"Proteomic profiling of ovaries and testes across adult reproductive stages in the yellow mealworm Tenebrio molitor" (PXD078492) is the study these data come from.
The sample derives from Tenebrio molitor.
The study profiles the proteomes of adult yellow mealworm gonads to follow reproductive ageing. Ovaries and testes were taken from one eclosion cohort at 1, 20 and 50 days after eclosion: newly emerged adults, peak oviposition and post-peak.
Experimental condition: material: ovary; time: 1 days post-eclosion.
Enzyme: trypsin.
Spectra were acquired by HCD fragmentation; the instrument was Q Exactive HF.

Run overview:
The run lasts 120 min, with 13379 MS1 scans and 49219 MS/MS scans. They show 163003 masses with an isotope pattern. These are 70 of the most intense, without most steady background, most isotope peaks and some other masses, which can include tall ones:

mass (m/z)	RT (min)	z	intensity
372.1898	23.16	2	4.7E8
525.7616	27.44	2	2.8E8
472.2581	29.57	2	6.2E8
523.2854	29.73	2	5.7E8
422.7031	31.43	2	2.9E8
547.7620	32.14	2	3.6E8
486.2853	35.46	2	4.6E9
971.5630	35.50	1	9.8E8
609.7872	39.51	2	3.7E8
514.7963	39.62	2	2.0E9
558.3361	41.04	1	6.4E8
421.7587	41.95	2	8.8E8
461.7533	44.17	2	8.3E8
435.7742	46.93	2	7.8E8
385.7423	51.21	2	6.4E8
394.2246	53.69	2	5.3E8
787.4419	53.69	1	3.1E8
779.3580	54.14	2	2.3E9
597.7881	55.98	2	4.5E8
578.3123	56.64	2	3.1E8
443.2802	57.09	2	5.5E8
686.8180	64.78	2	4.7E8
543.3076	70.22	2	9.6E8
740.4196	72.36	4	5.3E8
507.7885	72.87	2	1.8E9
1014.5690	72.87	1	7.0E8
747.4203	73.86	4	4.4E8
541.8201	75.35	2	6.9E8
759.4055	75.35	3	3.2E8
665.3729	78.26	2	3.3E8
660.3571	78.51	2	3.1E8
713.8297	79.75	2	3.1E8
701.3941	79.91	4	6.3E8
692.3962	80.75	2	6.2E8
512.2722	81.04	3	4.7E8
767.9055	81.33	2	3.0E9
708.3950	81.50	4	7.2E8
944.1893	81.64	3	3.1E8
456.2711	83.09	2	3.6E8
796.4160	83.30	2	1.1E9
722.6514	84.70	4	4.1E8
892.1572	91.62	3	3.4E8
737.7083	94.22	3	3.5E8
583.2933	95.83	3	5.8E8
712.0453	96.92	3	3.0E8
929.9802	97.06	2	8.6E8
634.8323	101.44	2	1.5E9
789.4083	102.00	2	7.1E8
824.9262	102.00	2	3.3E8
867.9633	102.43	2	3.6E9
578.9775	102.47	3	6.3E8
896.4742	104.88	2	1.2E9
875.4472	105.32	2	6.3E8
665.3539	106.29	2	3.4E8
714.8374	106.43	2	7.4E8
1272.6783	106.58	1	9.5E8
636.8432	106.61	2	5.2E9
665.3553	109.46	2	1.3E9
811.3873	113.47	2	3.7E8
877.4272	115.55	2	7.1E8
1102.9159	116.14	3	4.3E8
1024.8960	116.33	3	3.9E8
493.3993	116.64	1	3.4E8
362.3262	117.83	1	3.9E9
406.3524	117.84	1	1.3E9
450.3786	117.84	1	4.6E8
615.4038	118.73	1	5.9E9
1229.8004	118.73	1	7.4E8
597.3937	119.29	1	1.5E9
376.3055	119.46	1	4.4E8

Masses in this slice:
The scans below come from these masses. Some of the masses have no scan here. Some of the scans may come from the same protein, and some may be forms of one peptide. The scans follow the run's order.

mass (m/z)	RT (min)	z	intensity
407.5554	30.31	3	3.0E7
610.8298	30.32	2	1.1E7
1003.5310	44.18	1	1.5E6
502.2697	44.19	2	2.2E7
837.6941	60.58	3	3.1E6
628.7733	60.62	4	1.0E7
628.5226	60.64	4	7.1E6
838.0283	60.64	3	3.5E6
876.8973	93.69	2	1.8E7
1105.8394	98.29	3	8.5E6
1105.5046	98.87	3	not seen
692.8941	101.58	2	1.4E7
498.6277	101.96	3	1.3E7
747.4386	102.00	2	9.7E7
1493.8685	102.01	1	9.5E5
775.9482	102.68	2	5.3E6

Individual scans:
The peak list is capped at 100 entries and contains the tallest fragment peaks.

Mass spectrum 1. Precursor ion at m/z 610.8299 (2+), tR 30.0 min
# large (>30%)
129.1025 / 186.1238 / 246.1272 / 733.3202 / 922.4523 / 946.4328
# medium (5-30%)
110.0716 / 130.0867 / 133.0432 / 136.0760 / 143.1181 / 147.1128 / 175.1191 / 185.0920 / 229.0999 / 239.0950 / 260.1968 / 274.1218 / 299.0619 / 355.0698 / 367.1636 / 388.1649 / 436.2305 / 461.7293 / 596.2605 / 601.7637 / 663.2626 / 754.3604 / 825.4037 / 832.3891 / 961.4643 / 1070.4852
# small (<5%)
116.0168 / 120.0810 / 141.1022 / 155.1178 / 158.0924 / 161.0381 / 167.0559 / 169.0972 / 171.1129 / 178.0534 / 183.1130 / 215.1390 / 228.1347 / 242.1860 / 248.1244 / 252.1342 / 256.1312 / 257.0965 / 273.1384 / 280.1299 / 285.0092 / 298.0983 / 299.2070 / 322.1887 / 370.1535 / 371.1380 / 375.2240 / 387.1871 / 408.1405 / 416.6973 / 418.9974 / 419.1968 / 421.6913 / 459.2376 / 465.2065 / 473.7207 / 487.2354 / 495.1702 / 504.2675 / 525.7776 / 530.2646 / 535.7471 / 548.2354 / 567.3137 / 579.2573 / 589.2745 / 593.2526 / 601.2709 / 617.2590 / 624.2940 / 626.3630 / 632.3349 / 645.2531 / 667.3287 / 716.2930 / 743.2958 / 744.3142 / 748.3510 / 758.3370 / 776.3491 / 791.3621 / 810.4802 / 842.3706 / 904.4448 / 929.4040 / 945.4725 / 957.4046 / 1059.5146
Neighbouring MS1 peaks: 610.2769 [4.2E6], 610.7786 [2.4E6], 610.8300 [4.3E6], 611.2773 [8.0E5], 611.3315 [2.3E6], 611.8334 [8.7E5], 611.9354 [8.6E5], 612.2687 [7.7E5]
Possible sequences:
#1 LGKPASYEDIK	secure, 99%
Source protein: glyceraldehyde-3-phosphate dehydrogenase (phosphorylating) (GEV33_007948, A0A8J6HIR4)
Peak assignments: 129.10 (y1-H2O) | 922.45 (y8) | 260.20 (y2) | 147.11 (y1) | 461.73 (y8++) | 754.36 (y6) | 825.40 (y7) | 130.09 (y1-NH3) | 136.08 (immonium Y) | 143.12 (a2) | 961.46 (b9) | 299.21 (b3) | 525.78 (y9++) | 904.44 (y8-H2O) | 504.27 (y4) | 375.22 (y3) | 487.24 (y4-NH3) | 667.33 (y5) | 242.19 (y2-H2O) | 171.11 (b2)
Likely also present: C[Carbamidomethyl]LNVHC[Carbamidomethyl]NFR (2+, m/z 610.28): 175.12 (y1) | 274.12 (b2) | 322.19 (y2) | 388.16 (b3) | 436.23 (y3) | 596.26 (y4) | 624.29 (b5) | 733.32 (y5) | 832.39 (y6) | 946.43 (y7) | 1059.51 (y8)

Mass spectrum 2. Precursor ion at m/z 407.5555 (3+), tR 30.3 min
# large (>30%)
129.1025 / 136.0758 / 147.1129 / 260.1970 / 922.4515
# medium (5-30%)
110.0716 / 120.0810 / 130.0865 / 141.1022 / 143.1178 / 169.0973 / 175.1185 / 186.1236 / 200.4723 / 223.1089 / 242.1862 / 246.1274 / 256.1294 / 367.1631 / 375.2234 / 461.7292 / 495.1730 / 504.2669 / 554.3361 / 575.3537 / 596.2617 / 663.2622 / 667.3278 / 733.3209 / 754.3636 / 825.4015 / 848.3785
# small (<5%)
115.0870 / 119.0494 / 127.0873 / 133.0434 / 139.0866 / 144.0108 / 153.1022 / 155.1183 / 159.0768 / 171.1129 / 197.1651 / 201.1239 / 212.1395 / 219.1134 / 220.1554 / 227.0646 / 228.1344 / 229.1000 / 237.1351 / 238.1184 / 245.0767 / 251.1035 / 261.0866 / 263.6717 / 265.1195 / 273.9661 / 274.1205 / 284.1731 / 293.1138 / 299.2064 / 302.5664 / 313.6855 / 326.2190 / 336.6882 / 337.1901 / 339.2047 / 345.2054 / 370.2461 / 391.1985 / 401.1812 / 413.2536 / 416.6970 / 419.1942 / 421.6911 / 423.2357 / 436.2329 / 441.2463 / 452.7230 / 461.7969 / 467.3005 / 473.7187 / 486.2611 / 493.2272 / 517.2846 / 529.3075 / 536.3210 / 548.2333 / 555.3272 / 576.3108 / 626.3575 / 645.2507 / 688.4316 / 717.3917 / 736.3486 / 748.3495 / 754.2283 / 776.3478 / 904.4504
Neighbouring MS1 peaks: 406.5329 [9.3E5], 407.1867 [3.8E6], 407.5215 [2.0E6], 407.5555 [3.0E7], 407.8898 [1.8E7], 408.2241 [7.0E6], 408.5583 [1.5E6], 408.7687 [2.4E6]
Same neutral mass as scan 1, in a different charge state and at about the same time. Recurring here: that scan's y2, y3, y4, y5, y6, y7, y8 and y8++.
Possible sequences:
#1 LGKPASYEDIK	secure, 99%
Source protein: glyceraldehyde-3-phosphate dehydrogenase (phosphorylating) (GEV33_007948, A0A8J6HIR4)
Peak assignments: 129.10 (y1-H2O) | 260.20 (y2) | 922.45 (y8) | 136.08 (immonium Y) | 147.11 (y1) | 186.12 (int GK) | 663.26 (int PASYED) | 461.73 (y8++) | 169.10 (int PA) | 130.09 (y1-NH3) | 754.36 (y6) | 141.10 (b3-H2O++) | 825.40 (y7) | 504.27 (y4) | 667.33 (y5) | 375.22 (y3) | 256.13 (int PAS) | 223.11 (int SY-CO) | 554.34 (b6) | 143.12 (a2) | 495.17 (int SYED) | 242.19 (y2-H2O) | 548.23 (int PASYE) | 452.72 (y8-H2O++) | 486.26 (y4-H2O) | 245.08 (int ED) | 904.45 (y8-H2O) | 251.10 (int SY) | 171.11 (b2) | 419.19 (int PASY) | 238.12 (int PAS-H2O) | 717.39 (b7) | 227.06 (int ED-H2O) | 536.32 (b6-H2O) | 736.35 (y6-H2O) | 293.11 (int YE) | 467.30 (b5) | 299.21 (b3) | 159.08 (int AS) | 265.12 (int YE-CO) | 153.10 (b2-H2O)

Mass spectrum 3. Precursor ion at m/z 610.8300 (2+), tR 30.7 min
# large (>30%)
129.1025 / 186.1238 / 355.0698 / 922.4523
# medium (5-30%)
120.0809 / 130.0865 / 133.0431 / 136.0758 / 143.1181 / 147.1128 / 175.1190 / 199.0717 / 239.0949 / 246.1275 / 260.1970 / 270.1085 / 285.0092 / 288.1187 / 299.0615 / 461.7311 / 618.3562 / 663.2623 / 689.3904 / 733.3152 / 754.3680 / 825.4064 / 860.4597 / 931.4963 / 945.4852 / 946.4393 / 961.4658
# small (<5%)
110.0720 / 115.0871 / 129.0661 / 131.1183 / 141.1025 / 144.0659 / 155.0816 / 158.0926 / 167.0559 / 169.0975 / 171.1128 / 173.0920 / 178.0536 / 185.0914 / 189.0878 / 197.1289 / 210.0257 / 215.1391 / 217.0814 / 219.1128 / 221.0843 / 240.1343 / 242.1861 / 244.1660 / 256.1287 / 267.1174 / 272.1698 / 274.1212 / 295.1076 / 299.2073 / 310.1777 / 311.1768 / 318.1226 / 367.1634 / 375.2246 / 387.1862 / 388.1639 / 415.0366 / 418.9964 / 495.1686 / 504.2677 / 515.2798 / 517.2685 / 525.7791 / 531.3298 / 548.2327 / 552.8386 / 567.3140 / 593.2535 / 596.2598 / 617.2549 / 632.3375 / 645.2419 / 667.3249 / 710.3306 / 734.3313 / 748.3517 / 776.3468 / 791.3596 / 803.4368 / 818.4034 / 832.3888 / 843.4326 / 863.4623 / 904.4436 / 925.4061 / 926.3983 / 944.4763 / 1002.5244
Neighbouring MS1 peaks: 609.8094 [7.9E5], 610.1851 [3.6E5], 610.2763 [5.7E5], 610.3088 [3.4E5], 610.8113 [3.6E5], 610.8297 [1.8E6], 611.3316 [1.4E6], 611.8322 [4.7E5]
Same precursor as scan 1. The peaks in common include scan 1's y3, y4, y5, y6, y7, y8, y8++ and y9++.
Possible sequences:
#1 LGKPASYEDIK	secure, 99%
Source protein: glyceraldehyde-3-phosphate dehydrogenase (phosphorylating) (GEV33_007948, A0A8J6HIR4)
Peak assignments: 129.10 (y1-H2O) | 922.45 (y8) | 663.26 (int PASYED) | 260.20 (y2) | 147.11 (y1) | 136.08 (immonium Y) | 961.47 (b9) | 130.09 (y1-NH3) | 143.12 (a2) | 754.37 (y6) | 825.41 (y7) | 461.73 (y8++) | 299.21 (b3) | 548.23 (int PASYE) | 904.44 (y8-H2O) | 504.27 (y4) | 256.13 (int PAS) | 375.22 (y3) | 525.78 (y9++) | 171.11 (b2) | 667.32 (y5) | 517.27 (y9-NH3++) | 242.19 (y2-H2O)
Likely also present: DTAAGNASSGLVR (2+, m/z 609.81): 175.12 (y1) | 217.08 (b2) | 288.12 (b3) | 531.33 (y5) | 618.36 (y6) | 689.39 (y7) | 803.44 (y8) | 860.46 (y9) | 931.50 (y10)

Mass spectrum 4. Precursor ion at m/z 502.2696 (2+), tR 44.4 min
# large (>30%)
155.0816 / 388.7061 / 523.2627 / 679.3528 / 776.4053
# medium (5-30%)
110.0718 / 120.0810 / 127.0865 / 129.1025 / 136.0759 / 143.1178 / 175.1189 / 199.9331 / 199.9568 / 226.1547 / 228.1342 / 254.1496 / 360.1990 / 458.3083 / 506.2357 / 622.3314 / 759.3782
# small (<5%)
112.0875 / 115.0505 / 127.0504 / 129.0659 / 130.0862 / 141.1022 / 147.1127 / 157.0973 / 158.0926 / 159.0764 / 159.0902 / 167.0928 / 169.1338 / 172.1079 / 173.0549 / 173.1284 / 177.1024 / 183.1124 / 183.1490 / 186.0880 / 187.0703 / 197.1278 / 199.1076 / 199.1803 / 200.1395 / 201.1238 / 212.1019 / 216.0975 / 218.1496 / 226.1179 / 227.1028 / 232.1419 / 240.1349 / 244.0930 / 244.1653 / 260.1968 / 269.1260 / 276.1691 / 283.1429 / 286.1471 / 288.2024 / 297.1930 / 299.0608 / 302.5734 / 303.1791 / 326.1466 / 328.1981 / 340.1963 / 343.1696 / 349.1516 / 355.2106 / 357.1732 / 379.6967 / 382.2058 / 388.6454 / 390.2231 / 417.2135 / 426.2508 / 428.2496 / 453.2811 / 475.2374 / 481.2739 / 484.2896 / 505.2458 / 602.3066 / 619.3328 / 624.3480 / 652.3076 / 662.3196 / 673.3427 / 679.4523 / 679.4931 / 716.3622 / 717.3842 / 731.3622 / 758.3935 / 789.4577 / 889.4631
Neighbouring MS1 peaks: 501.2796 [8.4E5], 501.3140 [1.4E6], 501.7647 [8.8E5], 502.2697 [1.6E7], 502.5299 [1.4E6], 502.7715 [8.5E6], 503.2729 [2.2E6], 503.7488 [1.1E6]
Possible sequences:
#1 GGLPGVYGQR	secure, 99%
Source protein: lysozyme (GEV33_002777, A0A8J6LID6)
Peak assignments: 679.35 (y6) | 776.41 (y7) | 388.71 (y7++) | 523.26 (y4) | 155.08 (int PG) | 622.33 (y5) | 360.20 (y3) | 129.10 (int GV-CO) | 254.15 (int PGV) | 175.12 (y1) | 228.13 (b3) | 136.08 (immonium Y) | 127.09 (int PG-CO) | 506.24 (y4-NH3) | 759.38 (y7-NH3) | 158.09 (y1-NH3) | 200.14 (a3) | 417.21 (int PGVY) | 453.28 (a6) | 115.05 (b2) | 343.17 (y3-NH3) | 662.32 (y6-NH3) | 303.18 (y2) | 186.09 (int GQ) | 157.10 (int GV) | 382.21 (b5) | 481.27 (b6) | 349.15 (int YGQ) | 112.09 (immonium R-NH3)

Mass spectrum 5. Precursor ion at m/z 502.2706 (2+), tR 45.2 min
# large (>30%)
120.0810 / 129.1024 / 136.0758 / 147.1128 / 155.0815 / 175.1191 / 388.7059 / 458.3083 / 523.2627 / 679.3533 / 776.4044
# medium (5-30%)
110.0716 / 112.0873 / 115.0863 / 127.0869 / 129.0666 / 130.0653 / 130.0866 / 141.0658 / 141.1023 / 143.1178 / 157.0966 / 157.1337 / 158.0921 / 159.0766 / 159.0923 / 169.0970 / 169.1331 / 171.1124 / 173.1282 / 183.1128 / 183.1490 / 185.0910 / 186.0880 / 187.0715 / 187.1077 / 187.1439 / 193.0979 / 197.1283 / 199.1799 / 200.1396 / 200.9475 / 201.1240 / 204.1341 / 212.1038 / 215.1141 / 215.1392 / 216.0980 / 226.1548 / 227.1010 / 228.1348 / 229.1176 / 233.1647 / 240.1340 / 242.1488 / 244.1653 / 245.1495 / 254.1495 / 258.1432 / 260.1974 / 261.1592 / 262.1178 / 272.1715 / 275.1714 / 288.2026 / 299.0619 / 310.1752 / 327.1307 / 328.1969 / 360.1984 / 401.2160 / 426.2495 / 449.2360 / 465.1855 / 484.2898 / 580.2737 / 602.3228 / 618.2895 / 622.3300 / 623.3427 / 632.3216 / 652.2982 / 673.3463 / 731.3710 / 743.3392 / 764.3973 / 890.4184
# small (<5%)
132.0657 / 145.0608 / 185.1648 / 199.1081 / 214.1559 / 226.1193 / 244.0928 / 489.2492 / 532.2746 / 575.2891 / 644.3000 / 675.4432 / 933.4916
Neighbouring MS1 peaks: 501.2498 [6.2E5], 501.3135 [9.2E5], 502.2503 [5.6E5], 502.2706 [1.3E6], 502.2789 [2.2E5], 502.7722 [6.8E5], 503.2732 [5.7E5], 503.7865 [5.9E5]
Same precursor as scan 4. Shared peaks include that scan's b3, y1, y3, y4, y5, y6, y7 and y7++.
Possible sequences:
#1 GGLPGVYGQR	secure, 99%
Source protein: lysozyme (GEV33_002777, A0A8J6LID6)
Peak assignments: 776.40 (y7) | 388.71 (y7++) | 679.35 (y6) | 175.12 (y1) | 136.08 (immonium Y) | 523.26 (y4) | 622.33 (y5) | 360.20 (y3) | 254.15 (int PGV) | 228.13 (b3) | 200.14 (a3) | 158.09 (y1-NH3) | 112.09 (immonium R-NH3)

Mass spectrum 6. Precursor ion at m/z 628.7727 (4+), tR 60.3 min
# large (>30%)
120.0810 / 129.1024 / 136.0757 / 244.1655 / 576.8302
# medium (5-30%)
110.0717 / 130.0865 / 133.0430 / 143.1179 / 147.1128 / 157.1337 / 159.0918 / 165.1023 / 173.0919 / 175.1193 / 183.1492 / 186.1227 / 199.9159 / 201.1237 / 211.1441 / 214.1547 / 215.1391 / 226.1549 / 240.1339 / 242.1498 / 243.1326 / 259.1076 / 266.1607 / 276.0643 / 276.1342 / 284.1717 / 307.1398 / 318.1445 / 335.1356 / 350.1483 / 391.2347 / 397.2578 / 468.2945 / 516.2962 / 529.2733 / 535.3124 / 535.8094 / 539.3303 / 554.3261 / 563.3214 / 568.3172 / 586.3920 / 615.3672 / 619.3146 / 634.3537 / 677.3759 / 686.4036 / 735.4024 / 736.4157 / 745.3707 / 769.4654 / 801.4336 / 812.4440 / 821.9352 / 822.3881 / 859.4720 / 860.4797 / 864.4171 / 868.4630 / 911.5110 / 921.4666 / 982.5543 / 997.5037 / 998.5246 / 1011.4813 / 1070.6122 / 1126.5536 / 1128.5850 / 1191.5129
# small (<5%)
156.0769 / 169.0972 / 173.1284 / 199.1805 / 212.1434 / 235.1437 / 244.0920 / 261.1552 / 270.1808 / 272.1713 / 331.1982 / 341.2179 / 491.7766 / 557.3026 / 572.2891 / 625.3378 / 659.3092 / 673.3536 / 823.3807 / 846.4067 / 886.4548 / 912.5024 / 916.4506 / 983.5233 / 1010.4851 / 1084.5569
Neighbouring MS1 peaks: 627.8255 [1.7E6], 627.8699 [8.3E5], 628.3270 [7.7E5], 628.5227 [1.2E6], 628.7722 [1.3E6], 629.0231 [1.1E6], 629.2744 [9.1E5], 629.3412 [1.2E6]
Possible sequences:
#1 FQQDC[Carbamidomethyl]NNDGKIDC[Carbamidomethyl]DDFAAIHK selected as M+1	secure, 98%
Source protein: lysozyme (GEV33_002777, A0A8J6LID6)
Peak assignments: 120.08 (immonium F) | 129.10 (y1-H2O) | 147.11 (y1) | 284.17 (y2) | 110.07 (immonium H) | 276.13 (b2) | 539.33 (y5) | 468.29 (y4) | 133.04 (immonium C(cam)) | 266.16 (y2-H2O) | 130.09 (y1-NH3) | 686.40 (y6) | 259.11 (b2-NH3) | 745.37 (y13++) | 1191.51 (y10) | 397.26 (y3) | 801.43 (y7) | 916.45 (y8)

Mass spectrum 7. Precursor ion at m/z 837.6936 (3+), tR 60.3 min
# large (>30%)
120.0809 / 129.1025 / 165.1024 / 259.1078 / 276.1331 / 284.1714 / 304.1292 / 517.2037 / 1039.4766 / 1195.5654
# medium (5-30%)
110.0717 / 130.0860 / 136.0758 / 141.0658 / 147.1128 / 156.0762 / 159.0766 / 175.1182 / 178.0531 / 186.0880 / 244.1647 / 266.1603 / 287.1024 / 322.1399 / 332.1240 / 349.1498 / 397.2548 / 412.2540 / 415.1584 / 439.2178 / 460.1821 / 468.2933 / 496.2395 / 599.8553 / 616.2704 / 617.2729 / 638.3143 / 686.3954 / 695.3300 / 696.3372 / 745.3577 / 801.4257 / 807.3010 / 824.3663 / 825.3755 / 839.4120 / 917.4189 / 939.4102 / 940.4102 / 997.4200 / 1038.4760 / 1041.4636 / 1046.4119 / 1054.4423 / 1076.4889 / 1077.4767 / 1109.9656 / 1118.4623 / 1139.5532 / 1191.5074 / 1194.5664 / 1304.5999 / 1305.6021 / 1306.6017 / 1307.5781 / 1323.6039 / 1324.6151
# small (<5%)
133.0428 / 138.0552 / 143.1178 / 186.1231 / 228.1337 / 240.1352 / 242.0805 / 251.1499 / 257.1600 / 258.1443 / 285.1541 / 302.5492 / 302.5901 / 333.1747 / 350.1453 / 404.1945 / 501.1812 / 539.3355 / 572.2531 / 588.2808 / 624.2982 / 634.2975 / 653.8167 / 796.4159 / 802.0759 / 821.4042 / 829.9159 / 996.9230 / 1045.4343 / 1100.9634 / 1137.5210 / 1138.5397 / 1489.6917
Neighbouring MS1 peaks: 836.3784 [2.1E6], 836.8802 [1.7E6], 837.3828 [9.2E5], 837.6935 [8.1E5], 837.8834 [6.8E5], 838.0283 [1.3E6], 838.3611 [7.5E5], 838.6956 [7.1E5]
Possible sequences:
#1 FQQDC[Carbamidomethyl]NNDGKIDC[Carbamidomethyl]DDFAAIHK	secure, 99%
Source protein: lysozyme (GEV33_002777, A0A8J6LID6)
Peak assignments: 120.08 (immonium F) | 259.11 (b2-NH3) | 276.13 (b2) | 129.10 (y1-H2O) | 284.17 (y2) | 110.07 (immonium H) | 1306.60 (y11 13C2) | 1191.51 (y10) | 266.16 (y2-H2O) | 147.11 (y1) | 1109.97 (y19-NH3++) | 1305.60 (y11 13C) | 1304.60 (y11) | 1076.49 (y9) | 130.09 (y1-NH3) | 1054.44 (y18++) | 686.40 (y6) | 801.43 (y7) | 997.42 (y17++ 13C) | 745.36 (y13++) | 397.25 (y3) | 1118.46 (y19++) | 468.29 (y4) | 1045.43 (y18-H2O++) | 404.19 (b3) | 996.92 (y17++) | 1489.69 (y13) | 539.34 (y5) | 133.04 (immonium C(cam))

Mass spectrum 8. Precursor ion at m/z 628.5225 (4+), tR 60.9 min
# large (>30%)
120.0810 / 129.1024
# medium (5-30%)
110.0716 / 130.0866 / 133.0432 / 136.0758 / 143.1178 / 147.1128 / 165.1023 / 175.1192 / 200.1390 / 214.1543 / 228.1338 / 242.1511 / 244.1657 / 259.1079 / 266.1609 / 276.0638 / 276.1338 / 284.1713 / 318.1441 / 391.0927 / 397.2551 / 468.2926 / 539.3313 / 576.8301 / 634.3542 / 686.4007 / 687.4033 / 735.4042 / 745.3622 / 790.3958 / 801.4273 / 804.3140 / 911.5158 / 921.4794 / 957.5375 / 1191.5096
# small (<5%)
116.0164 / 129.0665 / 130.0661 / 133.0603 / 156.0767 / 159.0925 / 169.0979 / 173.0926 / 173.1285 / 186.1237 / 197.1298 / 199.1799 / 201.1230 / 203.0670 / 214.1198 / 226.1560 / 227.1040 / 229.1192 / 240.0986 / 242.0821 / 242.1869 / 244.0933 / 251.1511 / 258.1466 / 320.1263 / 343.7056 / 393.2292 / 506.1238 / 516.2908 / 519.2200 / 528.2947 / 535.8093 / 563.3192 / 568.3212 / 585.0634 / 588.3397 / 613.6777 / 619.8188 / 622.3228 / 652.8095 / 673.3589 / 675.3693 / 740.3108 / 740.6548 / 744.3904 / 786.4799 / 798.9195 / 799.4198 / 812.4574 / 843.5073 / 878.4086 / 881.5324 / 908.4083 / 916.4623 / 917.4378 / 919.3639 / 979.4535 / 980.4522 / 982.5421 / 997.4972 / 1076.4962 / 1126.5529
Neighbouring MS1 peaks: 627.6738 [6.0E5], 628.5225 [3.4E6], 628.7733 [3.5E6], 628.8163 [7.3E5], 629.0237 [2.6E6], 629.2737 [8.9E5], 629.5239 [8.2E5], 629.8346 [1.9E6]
The same neutral mass as scan 7, at another charge. Recurring here: that scan's y3, y4, y5, y6, y7, y9, y10 and y13++.
Possible sequences:
#1 FQQDC[Carbamidomethyl]NNDGKIDC[Carbamidomethyl]DDFAAIHK	secure, 99%
Source protein: lysozyme (GEV33_002777, A0A8J6LID6)
Peak assignments: 120.08 (immonium F) | 129.10 (y1-H2O) | 276.13 (b2) | 284.17 (y2) | 539.33 (y5) | 110.07 (immonium H) | 147.11 (y1) | 468.29 (y4) | 266.16 (y2-H2O) | 686.40 (y6) | 259.11 (b2-NH3) | 133.04 (immonium C(cam)) | 801.43 (y7) | 130.09 (y1-NH3) | 1191.51 (y10) | 397.26 (y3) | 391.09 (int DC[Carbamidomethyl]D) | 745.36 (y13++) | 916.46 (y8) | 519.22 (b4) | 1076.50 (y9) | 506.12 (int DC[Carbamidomethyl]DD) | 343.71 (y6++) | 652.81 (y11++) | 908.41 (y16-NH3++)

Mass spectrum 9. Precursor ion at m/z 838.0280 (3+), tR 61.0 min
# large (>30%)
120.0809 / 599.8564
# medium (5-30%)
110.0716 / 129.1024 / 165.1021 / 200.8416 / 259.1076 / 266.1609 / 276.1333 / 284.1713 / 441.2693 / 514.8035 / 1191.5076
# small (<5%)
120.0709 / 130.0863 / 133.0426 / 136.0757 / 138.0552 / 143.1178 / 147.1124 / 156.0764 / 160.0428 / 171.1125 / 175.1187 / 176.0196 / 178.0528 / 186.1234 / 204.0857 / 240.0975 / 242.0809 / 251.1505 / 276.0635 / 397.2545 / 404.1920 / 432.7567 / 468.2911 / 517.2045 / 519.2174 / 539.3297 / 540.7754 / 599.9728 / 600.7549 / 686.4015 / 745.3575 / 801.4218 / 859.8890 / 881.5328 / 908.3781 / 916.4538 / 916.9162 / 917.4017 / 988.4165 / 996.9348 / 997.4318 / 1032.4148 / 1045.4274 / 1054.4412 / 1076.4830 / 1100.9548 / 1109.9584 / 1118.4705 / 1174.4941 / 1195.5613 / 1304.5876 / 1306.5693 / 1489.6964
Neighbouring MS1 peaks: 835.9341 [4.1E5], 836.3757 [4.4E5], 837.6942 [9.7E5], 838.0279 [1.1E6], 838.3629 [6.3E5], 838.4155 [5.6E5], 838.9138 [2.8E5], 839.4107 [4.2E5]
Possible sequences:
#1 FQQDC[Carbamidomethyl]NNDGKIDC[Carbamidomethyl]DDFAAIHK selected as M+1	secure, 99%
Source protein: lysozyme (GEV33_002777, A0A8J6LID6)
Peak assignments: 120.08 (immonium F) | 276.13 (b2) | 284.17 (y2) | 129.10 (y1-H2O) | 110.07 (immonium H) | 259.11 (b2-NH3) | 1191.51 (y10) | 266.16 (y2-H2O) | 1109.96 (y19-NH3++) | 147.11 (y1) | 1304.59 (y11) | 1076.48 (y9) | 686.40 (y6) | 1054.44 (y18++) | 997.43 (y17++ 13C) | 801.42 (y7) | 397.25 (y3) | 745.36 (y13++) | 468.29 (y4) | 539.33 (y5) | 130.09 (y1-NH3) | 1118.47 (y19++) | 1045.43 (y18-H2O++) | 916.45 (y8) | 133.04 (immonium C(cam)) | 404.19 (b3) | 1174.49 (y10-NH3) | 988.42 (y17-NH3++) | 996.93 (y17++) | 519.22 (b4) | 1489.70 (y13) | 859.89 (y15++) | 916.92 (y16++)

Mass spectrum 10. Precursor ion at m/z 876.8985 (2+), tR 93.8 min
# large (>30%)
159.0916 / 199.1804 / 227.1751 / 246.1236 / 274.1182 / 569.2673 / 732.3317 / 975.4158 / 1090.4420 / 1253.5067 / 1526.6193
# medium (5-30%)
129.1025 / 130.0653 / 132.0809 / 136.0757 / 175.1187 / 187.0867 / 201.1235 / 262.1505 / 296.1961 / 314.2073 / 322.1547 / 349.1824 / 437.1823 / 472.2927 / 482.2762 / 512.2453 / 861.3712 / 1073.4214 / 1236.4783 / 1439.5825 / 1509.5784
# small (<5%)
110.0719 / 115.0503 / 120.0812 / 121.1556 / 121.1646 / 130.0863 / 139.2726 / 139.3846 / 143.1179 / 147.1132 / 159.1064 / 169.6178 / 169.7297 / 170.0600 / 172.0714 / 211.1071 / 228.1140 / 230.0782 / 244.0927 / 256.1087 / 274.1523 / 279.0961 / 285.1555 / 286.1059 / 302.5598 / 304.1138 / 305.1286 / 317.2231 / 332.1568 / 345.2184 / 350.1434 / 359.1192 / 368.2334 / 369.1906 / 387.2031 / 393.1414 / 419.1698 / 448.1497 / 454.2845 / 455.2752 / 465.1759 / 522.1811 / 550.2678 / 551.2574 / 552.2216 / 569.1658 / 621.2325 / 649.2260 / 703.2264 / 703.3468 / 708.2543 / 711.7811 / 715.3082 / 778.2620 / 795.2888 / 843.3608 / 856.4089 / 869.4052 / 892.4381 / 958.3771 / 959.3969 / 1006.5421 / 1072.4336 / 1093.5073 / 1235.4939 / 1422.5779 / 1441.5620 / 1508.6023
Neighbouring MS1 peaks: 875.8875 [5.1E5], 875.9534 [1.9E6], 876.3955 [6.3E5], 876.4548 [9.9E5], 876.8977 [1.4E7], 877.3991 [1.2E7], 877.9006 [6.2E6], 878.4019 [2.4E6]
Possible sequences:
#1 LISWYDNEYGYSSR	secure, 99%
Source protein: glyceraldehyde-3-phosphate dehydrogenase (phosphorylating) (GEV33_007948, A0A8J6HIR4)
Peak assignments: 199.18 (a2) | 1253.51 (y10) | 1090.44 (y9) | 1526.62 (y12) | 975.42 (y8) | 227.18 (b2) | 732.33 (y6) | 274.12 (int SW) | 159.09 (immonium W) | 246.12 (int SW-CO) | 569.27 (y5) | 349.18 (y3) | 314.21 (b3) | 1439.58 (y11) | 861.37 (y7) | 136.08 (immonium Y) | 175.12 (y1) | 512.25 (y4) | 296.20 (b3-H2O) | 482.28 (b4-H2O) | 262.15 (y2) | 1236.48 (y10-NH3) | 437.18 (int SWY) | 1509.58 (y12-NH3) | 201.12 (int IS) | 1073.42 (y9-NH3) | 1508.60 (y12-H2O) | 1235.49 (y10-H2O) | 369.19 (int ISW-H2O) | 256.11 (int SW-H2O) | 1072.43 (y9-H2O) | 419.17 (int SWY-H2O) | 522.18 (int YDNE) | 359.12 (int DNE) | 843.36 (y7-H2O) | 393.14 (int YDN) | 387.20 (int ISW) | 715.31 (y6-NH3) | 332.16 (y3-NH3) | 279.10 (int YD) | 465.18 (int WYD) | 550.27 (int ISWY) | 711.78 (y11-NH3++) | 244.09 (int NE) | 230.08 (int DN) | 551.26 (y5-H2O)

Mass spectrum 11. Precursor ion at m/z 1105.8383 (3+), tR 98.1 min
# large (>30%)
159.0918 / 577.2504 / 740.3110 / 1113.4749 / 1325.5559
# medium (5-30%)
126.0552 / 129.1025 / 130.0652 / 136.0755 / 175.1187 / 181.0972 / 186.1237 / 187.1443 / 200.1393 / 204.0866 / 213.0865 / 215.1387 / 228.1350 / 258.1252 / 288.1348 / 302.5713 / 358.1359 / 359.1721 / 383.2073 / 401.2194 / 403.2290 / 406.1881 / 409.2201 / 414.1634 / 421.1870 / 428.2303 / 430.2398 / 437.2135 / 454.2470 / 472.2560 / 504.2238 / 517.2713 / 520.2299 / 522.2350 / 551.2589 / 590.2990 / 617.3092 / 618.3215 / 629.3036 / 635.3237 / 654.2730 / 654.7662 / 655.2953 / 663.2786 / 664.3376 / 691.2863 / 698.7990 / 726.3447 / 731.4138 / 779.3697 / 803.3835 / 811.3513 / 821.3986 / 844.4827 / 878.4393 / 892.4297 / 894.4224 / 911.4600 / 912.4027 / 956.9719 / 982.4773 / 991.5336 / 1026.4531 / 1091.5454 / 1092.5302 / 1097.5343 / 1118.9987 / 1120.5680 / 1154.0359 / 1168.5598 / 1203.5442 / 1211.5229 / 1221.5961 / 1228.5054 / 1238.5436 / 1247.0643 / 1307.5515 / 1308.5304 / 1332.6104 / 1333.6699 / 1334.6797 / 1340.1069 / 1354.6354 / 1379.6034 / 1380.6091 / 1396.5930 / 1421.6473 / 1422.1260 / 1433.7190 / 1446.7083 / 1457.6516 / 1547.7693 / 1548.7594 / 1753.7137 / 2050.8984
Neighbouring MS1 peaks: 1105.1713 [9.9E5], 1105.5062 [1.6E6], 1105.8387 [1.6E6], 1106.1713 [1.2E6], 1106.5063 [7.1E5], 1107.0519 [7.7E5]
Possible sequences:
#1 LTWAYWADAGKPTVNNEAPDSNTAYGNC[Carbamidomethyl]AR selected as M+2	secure, 99%
Source protein: lysozyme (GEV33_002777, A0A8J6LID6)
Peak assignments: 1325.56 (y12) | 159.09 (immonium W) | 577.25 (y5) | 740.31 (y6) | 1113.47 (y10) | 383.21 (b3-H2O) | 1396.59 (y13) | 811.35 (y7) | 663.28 (y12++) | 472.26 (b4) | 1026.45 (y9) | 912.40 (y8) | 2050.90 (y19) | 401.22 (b3) | 359.17 (int TWA) | 454.25 (b4-H2O) | 421.19 (int WAY) | 617.31 (b5-H2O) | 258.13 (int WA) | 186.12 (int GK) | 175.12 (y1) | 1340.11 (y25++) | 635.32 (b5) | 1247.06 (y24++) | 1154.04 (y22++) | 1228.51 (y11) | 803.38 (b6-H2O) | 1421.65 (y26++) | 1308.53 (y12-NH3) | 136.08 (immonium Y) | 821.40 (b6) | 215.14 (b2) | 213.09 (int PD) | 654.27 (y12-H2O++) | 522.24 (int TWAY) | 654.77 (y12-NH3++) | 1753.71 (y16) | 698.80 (y13++) | 288.13 (int TW) | 1238.54 (y24-NH3++) | 1211.52 (y23++) | 520.23 (y4) | 406.19 (y3) | 187.14 (a2) | 892.43 (b7) | 1307.55 (y12-H2O) | 414.16 (int PDSN) | 358.14 (int NNE)

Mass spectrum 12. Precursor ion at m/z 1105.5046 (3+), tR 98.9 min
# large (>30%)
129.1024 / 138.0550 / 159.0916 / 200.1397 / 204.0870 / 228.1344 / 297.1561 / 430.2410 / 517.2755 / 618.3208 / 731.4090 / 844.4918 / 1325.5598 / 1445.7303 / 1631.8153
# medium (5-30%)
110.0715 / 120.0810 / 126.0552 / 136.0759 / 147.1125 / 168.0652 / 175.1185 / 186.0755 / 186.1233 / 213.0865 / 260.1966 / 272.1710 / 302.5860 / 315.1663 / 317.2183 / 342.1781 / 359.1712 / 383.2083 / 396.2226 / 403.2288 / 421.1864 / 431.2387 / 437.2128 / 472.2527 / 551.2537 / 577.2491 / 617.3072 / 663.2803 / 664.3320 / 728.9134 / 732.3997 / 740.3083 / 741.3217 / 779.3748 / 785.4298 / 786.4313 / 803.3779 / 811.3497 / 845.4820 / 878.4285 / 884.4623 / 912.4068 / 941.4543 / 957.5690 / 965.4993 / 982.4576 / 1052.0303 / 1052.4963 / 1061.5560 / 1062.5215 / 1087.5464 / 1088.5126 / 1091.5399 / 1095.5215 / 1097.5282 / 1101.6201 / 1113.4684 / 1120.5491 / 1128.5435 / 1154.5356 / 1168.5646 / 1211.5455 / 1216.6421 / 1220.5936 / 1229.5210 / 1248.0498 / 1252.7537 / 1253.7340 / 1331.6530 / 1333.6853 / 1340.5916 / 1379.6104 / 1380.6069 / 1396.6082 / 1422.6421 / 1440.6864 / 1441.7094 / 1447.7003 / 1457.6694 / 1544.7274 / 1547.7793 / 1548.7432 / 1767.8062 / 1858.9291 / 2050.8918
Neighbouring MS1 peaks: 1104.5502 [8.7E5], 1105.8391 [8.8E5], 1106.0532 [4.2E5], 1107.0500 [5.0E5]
Possible sequences:
#1 LTWAYWADAGKPTVNNEAPDSNTAYGNC[Carbamidomethyl]AR selected as M+1	probable, 90%
Source protein: lysozyme (GEV33_002777, A0A8J6LID6)
Peak assignments: 1325.56 (y12) | 159.09 (immonium W) | 297.16 (int TVN-H2O) | 663.28 (y12++) | 740.31 (y6) | 1396.61 (y13) | 136.08 (immonium Y) | 383.21 (b3-H2O) | 1113.47 (y10) | 577.25 (y5) | 811.35 (y7) | 175.12 (y1) | 912.41 (y8) | 617.31 (b5-H2O) | 2050.89 (y19) | 421.19 (int WAY) | 359.17 (int TWA) | 315.17 (int TVN) | 472.25 (b4) | 803.38 (b6-H2O) | 1211.55 (y23++)

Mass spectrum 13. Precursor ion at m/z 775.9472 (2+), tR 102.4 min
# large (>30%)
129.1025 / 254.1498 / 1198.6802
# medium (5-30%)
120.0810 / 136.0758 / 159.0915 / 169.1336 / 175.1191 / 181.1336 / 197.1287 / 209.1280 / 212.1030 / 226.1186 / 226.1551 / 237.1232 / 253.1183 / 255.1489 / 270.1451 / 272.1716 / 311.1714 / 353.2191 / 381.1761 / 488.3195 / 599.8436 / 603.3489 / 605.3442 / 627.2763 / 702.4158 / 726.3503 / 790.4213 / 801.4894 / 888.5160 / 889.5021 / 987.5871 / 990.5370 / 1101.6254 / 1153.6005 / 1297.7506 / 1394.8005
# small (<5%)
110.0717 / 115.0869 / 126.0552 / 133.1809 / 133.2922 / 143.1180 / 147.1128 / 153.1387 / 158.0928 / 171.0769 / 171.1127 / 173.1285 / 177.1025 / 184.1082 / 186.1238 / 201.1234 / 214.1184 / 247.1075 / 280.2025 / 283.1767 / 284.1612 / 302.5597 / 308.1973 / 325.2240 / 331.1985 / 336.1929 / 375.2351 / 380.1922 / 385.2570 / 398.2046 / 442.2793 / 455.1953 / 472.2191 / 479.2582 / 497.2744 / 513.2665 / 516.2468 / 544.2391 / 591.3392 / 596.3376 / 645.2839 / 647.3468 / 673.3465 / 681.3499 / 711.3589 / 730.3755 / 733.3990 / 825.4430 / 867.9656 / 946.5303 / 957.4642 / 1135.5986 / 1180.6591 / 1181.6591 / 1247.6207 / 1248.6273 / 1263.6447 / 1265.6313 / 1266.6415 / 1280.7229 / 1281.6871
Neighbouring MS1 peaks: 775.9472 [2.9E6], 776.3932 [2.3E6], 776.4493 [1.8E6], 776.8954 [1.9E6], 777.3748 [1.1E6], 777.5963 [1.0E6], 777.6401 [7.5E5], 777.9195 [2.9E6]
Possible sequences:
#1 [Carbamidomethyl]-VPVPNVSVVDLTVR	favoured, 80%
Source protein: glyceraldehyde-3-phosphate dehydrogenase (phosphorylating) (GEV33_007948, A0A8J6HIR4), if the peptide is right
Peak assignments: 1198.68 (y11) | 129.10 (a1) | 254.15 (b2) | 888.52 (y8) | 488.32 (y4) | 212.10 (int PN) | 226.16 (a2) | 599.84 (y11++) | 353.22 (b3) | 1394.80 (y13) | 169.13 (int PV-CO) | 1297.75 (y12) | 175.12 (y1) | 311.17 (int VPN) | 702.42 (y6) | 987.59 (y9) | 197.13 (int PV) | 1101.63 (y10) | 801.49 (y7) | 603.35 (y5) | 325.22 (a3) | 1181.66 (y11-NH3) | 173.13 (int TV-CO) | 398.20 (int PNVS) | 497.27 (int PNVSV) | 214.12 (int NV) | 375.24 (y3) | 201.12 (int TV) | 1180.66 (y11-H2O) | 184.11 (int PN-CO) | 186.12 (int NV-CO) | 158.09 (y1-NH3) | 1280.72 (y12-NH3) | 596.34 (int PNVSVV)

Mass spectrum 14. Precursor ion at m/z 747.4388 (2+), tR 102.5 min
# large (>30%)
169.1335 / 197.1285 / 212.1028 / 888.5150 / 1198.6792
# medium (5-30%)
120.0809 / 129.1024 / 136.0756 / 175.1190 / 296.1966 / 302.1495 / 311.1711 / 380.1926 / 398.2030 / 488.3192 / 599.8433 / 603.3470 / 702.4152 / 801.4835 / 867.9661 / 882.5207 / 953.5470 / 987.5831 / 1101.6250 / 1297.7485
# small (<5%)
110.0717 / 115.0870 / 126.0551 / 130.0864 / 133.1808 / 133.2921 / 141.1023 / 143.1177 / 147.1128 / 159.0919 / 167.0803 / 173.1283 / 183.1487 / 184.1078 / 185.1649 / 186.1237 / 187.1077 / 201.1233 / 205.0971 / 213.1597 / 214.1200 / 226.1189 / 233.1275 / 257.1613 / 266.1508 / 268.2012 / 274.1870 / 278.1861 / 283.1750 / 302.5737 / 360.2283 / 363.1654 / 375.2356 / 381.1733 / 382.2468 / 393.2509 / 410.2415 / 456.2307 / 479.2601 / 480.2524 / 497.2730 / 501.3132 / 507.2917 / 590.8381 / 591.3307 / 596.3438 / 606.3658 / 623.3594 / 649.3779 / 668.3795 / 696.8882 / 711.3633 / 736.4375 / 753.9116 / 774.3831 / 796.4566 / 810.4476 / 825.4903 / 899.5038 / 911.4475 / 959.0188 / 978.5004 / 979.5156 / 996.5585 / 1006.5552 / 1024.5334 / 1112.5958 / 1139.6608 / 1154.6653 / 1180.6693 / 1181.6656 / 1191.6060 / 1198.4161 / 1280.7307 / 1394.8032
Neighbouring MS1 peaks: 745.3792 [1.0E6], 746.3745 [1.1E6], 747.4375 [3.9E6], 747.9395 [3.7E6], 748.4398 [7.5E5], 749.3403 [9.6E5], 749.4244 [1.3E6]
Possible sequences:
#1 VPVPNVSVVDLTVR	secure, 99%
Source protein: glyceraldehyde-3-phosphate dehydrogenase (phosphorylating) (GEV33_007948, A0A8J6HIR4)
Peak assignments: 1198.68 (y11) | 197.13 (b2) | 888.52 (y8) | 169.13 (a2) | 212.10 (int PN) | 599.84 (y11++) | 488.32 (y4) | 311.17 (int VPN) | 702.42 (y6) | 987.58 (y9) | 801.48 (y7) | 296.20 (b3) | 1101.63 (y10) | 1297.75 (y12) | 175.12 (y1) | 603.35 (y5) | 398.20 (int PNVS) | 184.11 (int PN-CO) | 201.12 (int TV) | 375.24 (y3) | 497.27 (int PNVSV) | 186.12 (int NV-CO) | 410.24 (int VPNV) | 278.19 (b3-H2O) | 649.38 (y12++) | 591.33 (y11-NH3++) | 268.20 (a3) | 596.34 (int PNVSVV) | 214.12 (int NV) | 507.29 (b5) | 1180.67 (y11-H2O) | 1006.56 (b10) | 274.19 (y2) | 606.37 (b6) | 257.16 (y2-NH3) | 590.84 (y11-H2O++) | 1394.80 (y13) | 1280.73 (y12-NH3) | 393.25 (b4) | 187.11 (int VS) | 173.13 (int TV-CO)

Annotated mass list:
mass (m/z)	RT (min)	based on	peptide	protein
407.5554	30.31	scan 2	LGKPASYEDIK	glyceraldehyde-3-phosphate dehydrogenase (phosphorylating) (A0A8J6HIR4)
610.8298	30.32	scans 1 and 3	LGKPASYEDIK	glyceraldehyde-3-phosphate dehydrogenase (phosphorylating) (A0A8J6HIR4)
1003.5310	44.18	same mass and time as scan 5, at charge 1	GGLPGVYGQR	lysozyme (A0A8J6LID6)
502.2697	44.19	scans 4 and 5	GGLPGVYGQR	lysozyme (A0A8J6LID6)
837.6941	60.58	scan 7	FQQDC[Carbamidomethyl]NNDGKIDC[Carbamidomethyl]DDFAAIHK	lysozyme (A0A8J6LID6)
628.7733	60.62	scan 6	FQQDC[Carbamidomethyl]NNDGKIDC[Carbamidomethyl]DDFAAIHK selected as M+1	lysozyme (A0A8J6LID6)
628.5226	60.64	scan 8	FQQDC[Carbamidomethyl]NNDGKIDC[Carbamidomethyl]DDFAAIHK	lysozyme (A0A8J6LID6)
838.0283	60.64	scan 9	FQQDC[Carbamidomethyl]NNDGKIDC[Carbamidomethyl]DDFAAIHK selected as M+1	lysozyme (A0A8J6LID6)
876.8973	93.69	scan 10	LISWYDNEYGYSSR	glyceraldehyde-3-phosphate dehydrogenase (phosphorylating) (A0A8J6HIR4)
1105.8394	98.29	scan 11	LTWAYWADAGKPTVNNEAPDSNTAYGNC[Carbamidomethyl]AR selected as M+2	lysozyme (A0A8J6LID6)
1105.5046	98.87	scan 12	LTWAYWADAGKPTVNNEAPDSNTAYGNC[Carbamidomethyl]AR selected as M+1	lysozyme (A0A8J6LID6)
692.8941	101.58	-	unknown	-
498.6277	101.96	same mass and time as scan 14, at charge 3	VPVPNVSVVDLTVR	glyceraldehyde-3-phosphate dehydrogenase (phosphorylating) (A0A8J6HIR4)
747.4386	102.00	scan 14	VPVPNVSVVDLTVR	glyceraldehyde-3-phosphate dehydrogenase (phosphorylating) (A0A8J6HIR4)
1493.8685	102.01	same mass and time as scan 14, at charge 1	VPVPNVSVVDLTVR	glyceraldehyde-3-phosphate dehydrogenase (phosphorylating) (A0A8J6HIR4)
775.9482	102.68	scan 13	[Carbamidomethyl]-VPVPNVSVVDLTVR (uncertain)	glyceraldehyde-3-phosphate dehydrogenase (phosphorylating) (A0A8J6HIR4), if the peptide is right

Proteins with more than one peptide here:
- Scans 1, 2, 3, 10 and 14: 3 peptides of glyceraldehyde-3-phosphate dehydrogenase (phosphorylating) (GEV33_007948, A0A8J6HIR4). These scans cover residues 420-444 and 495-508 of its 1456 residues. Scan 13 may belong here too.
- Scans 4, 5, 6, 7, 8, 9, 11 and 12: 3 peptides of lysozyme (GEV33_002777, A0A8J6LID6). These scans cover residues 1003-1032, 1048-1068 and 1076-1085 of its 1462 residues.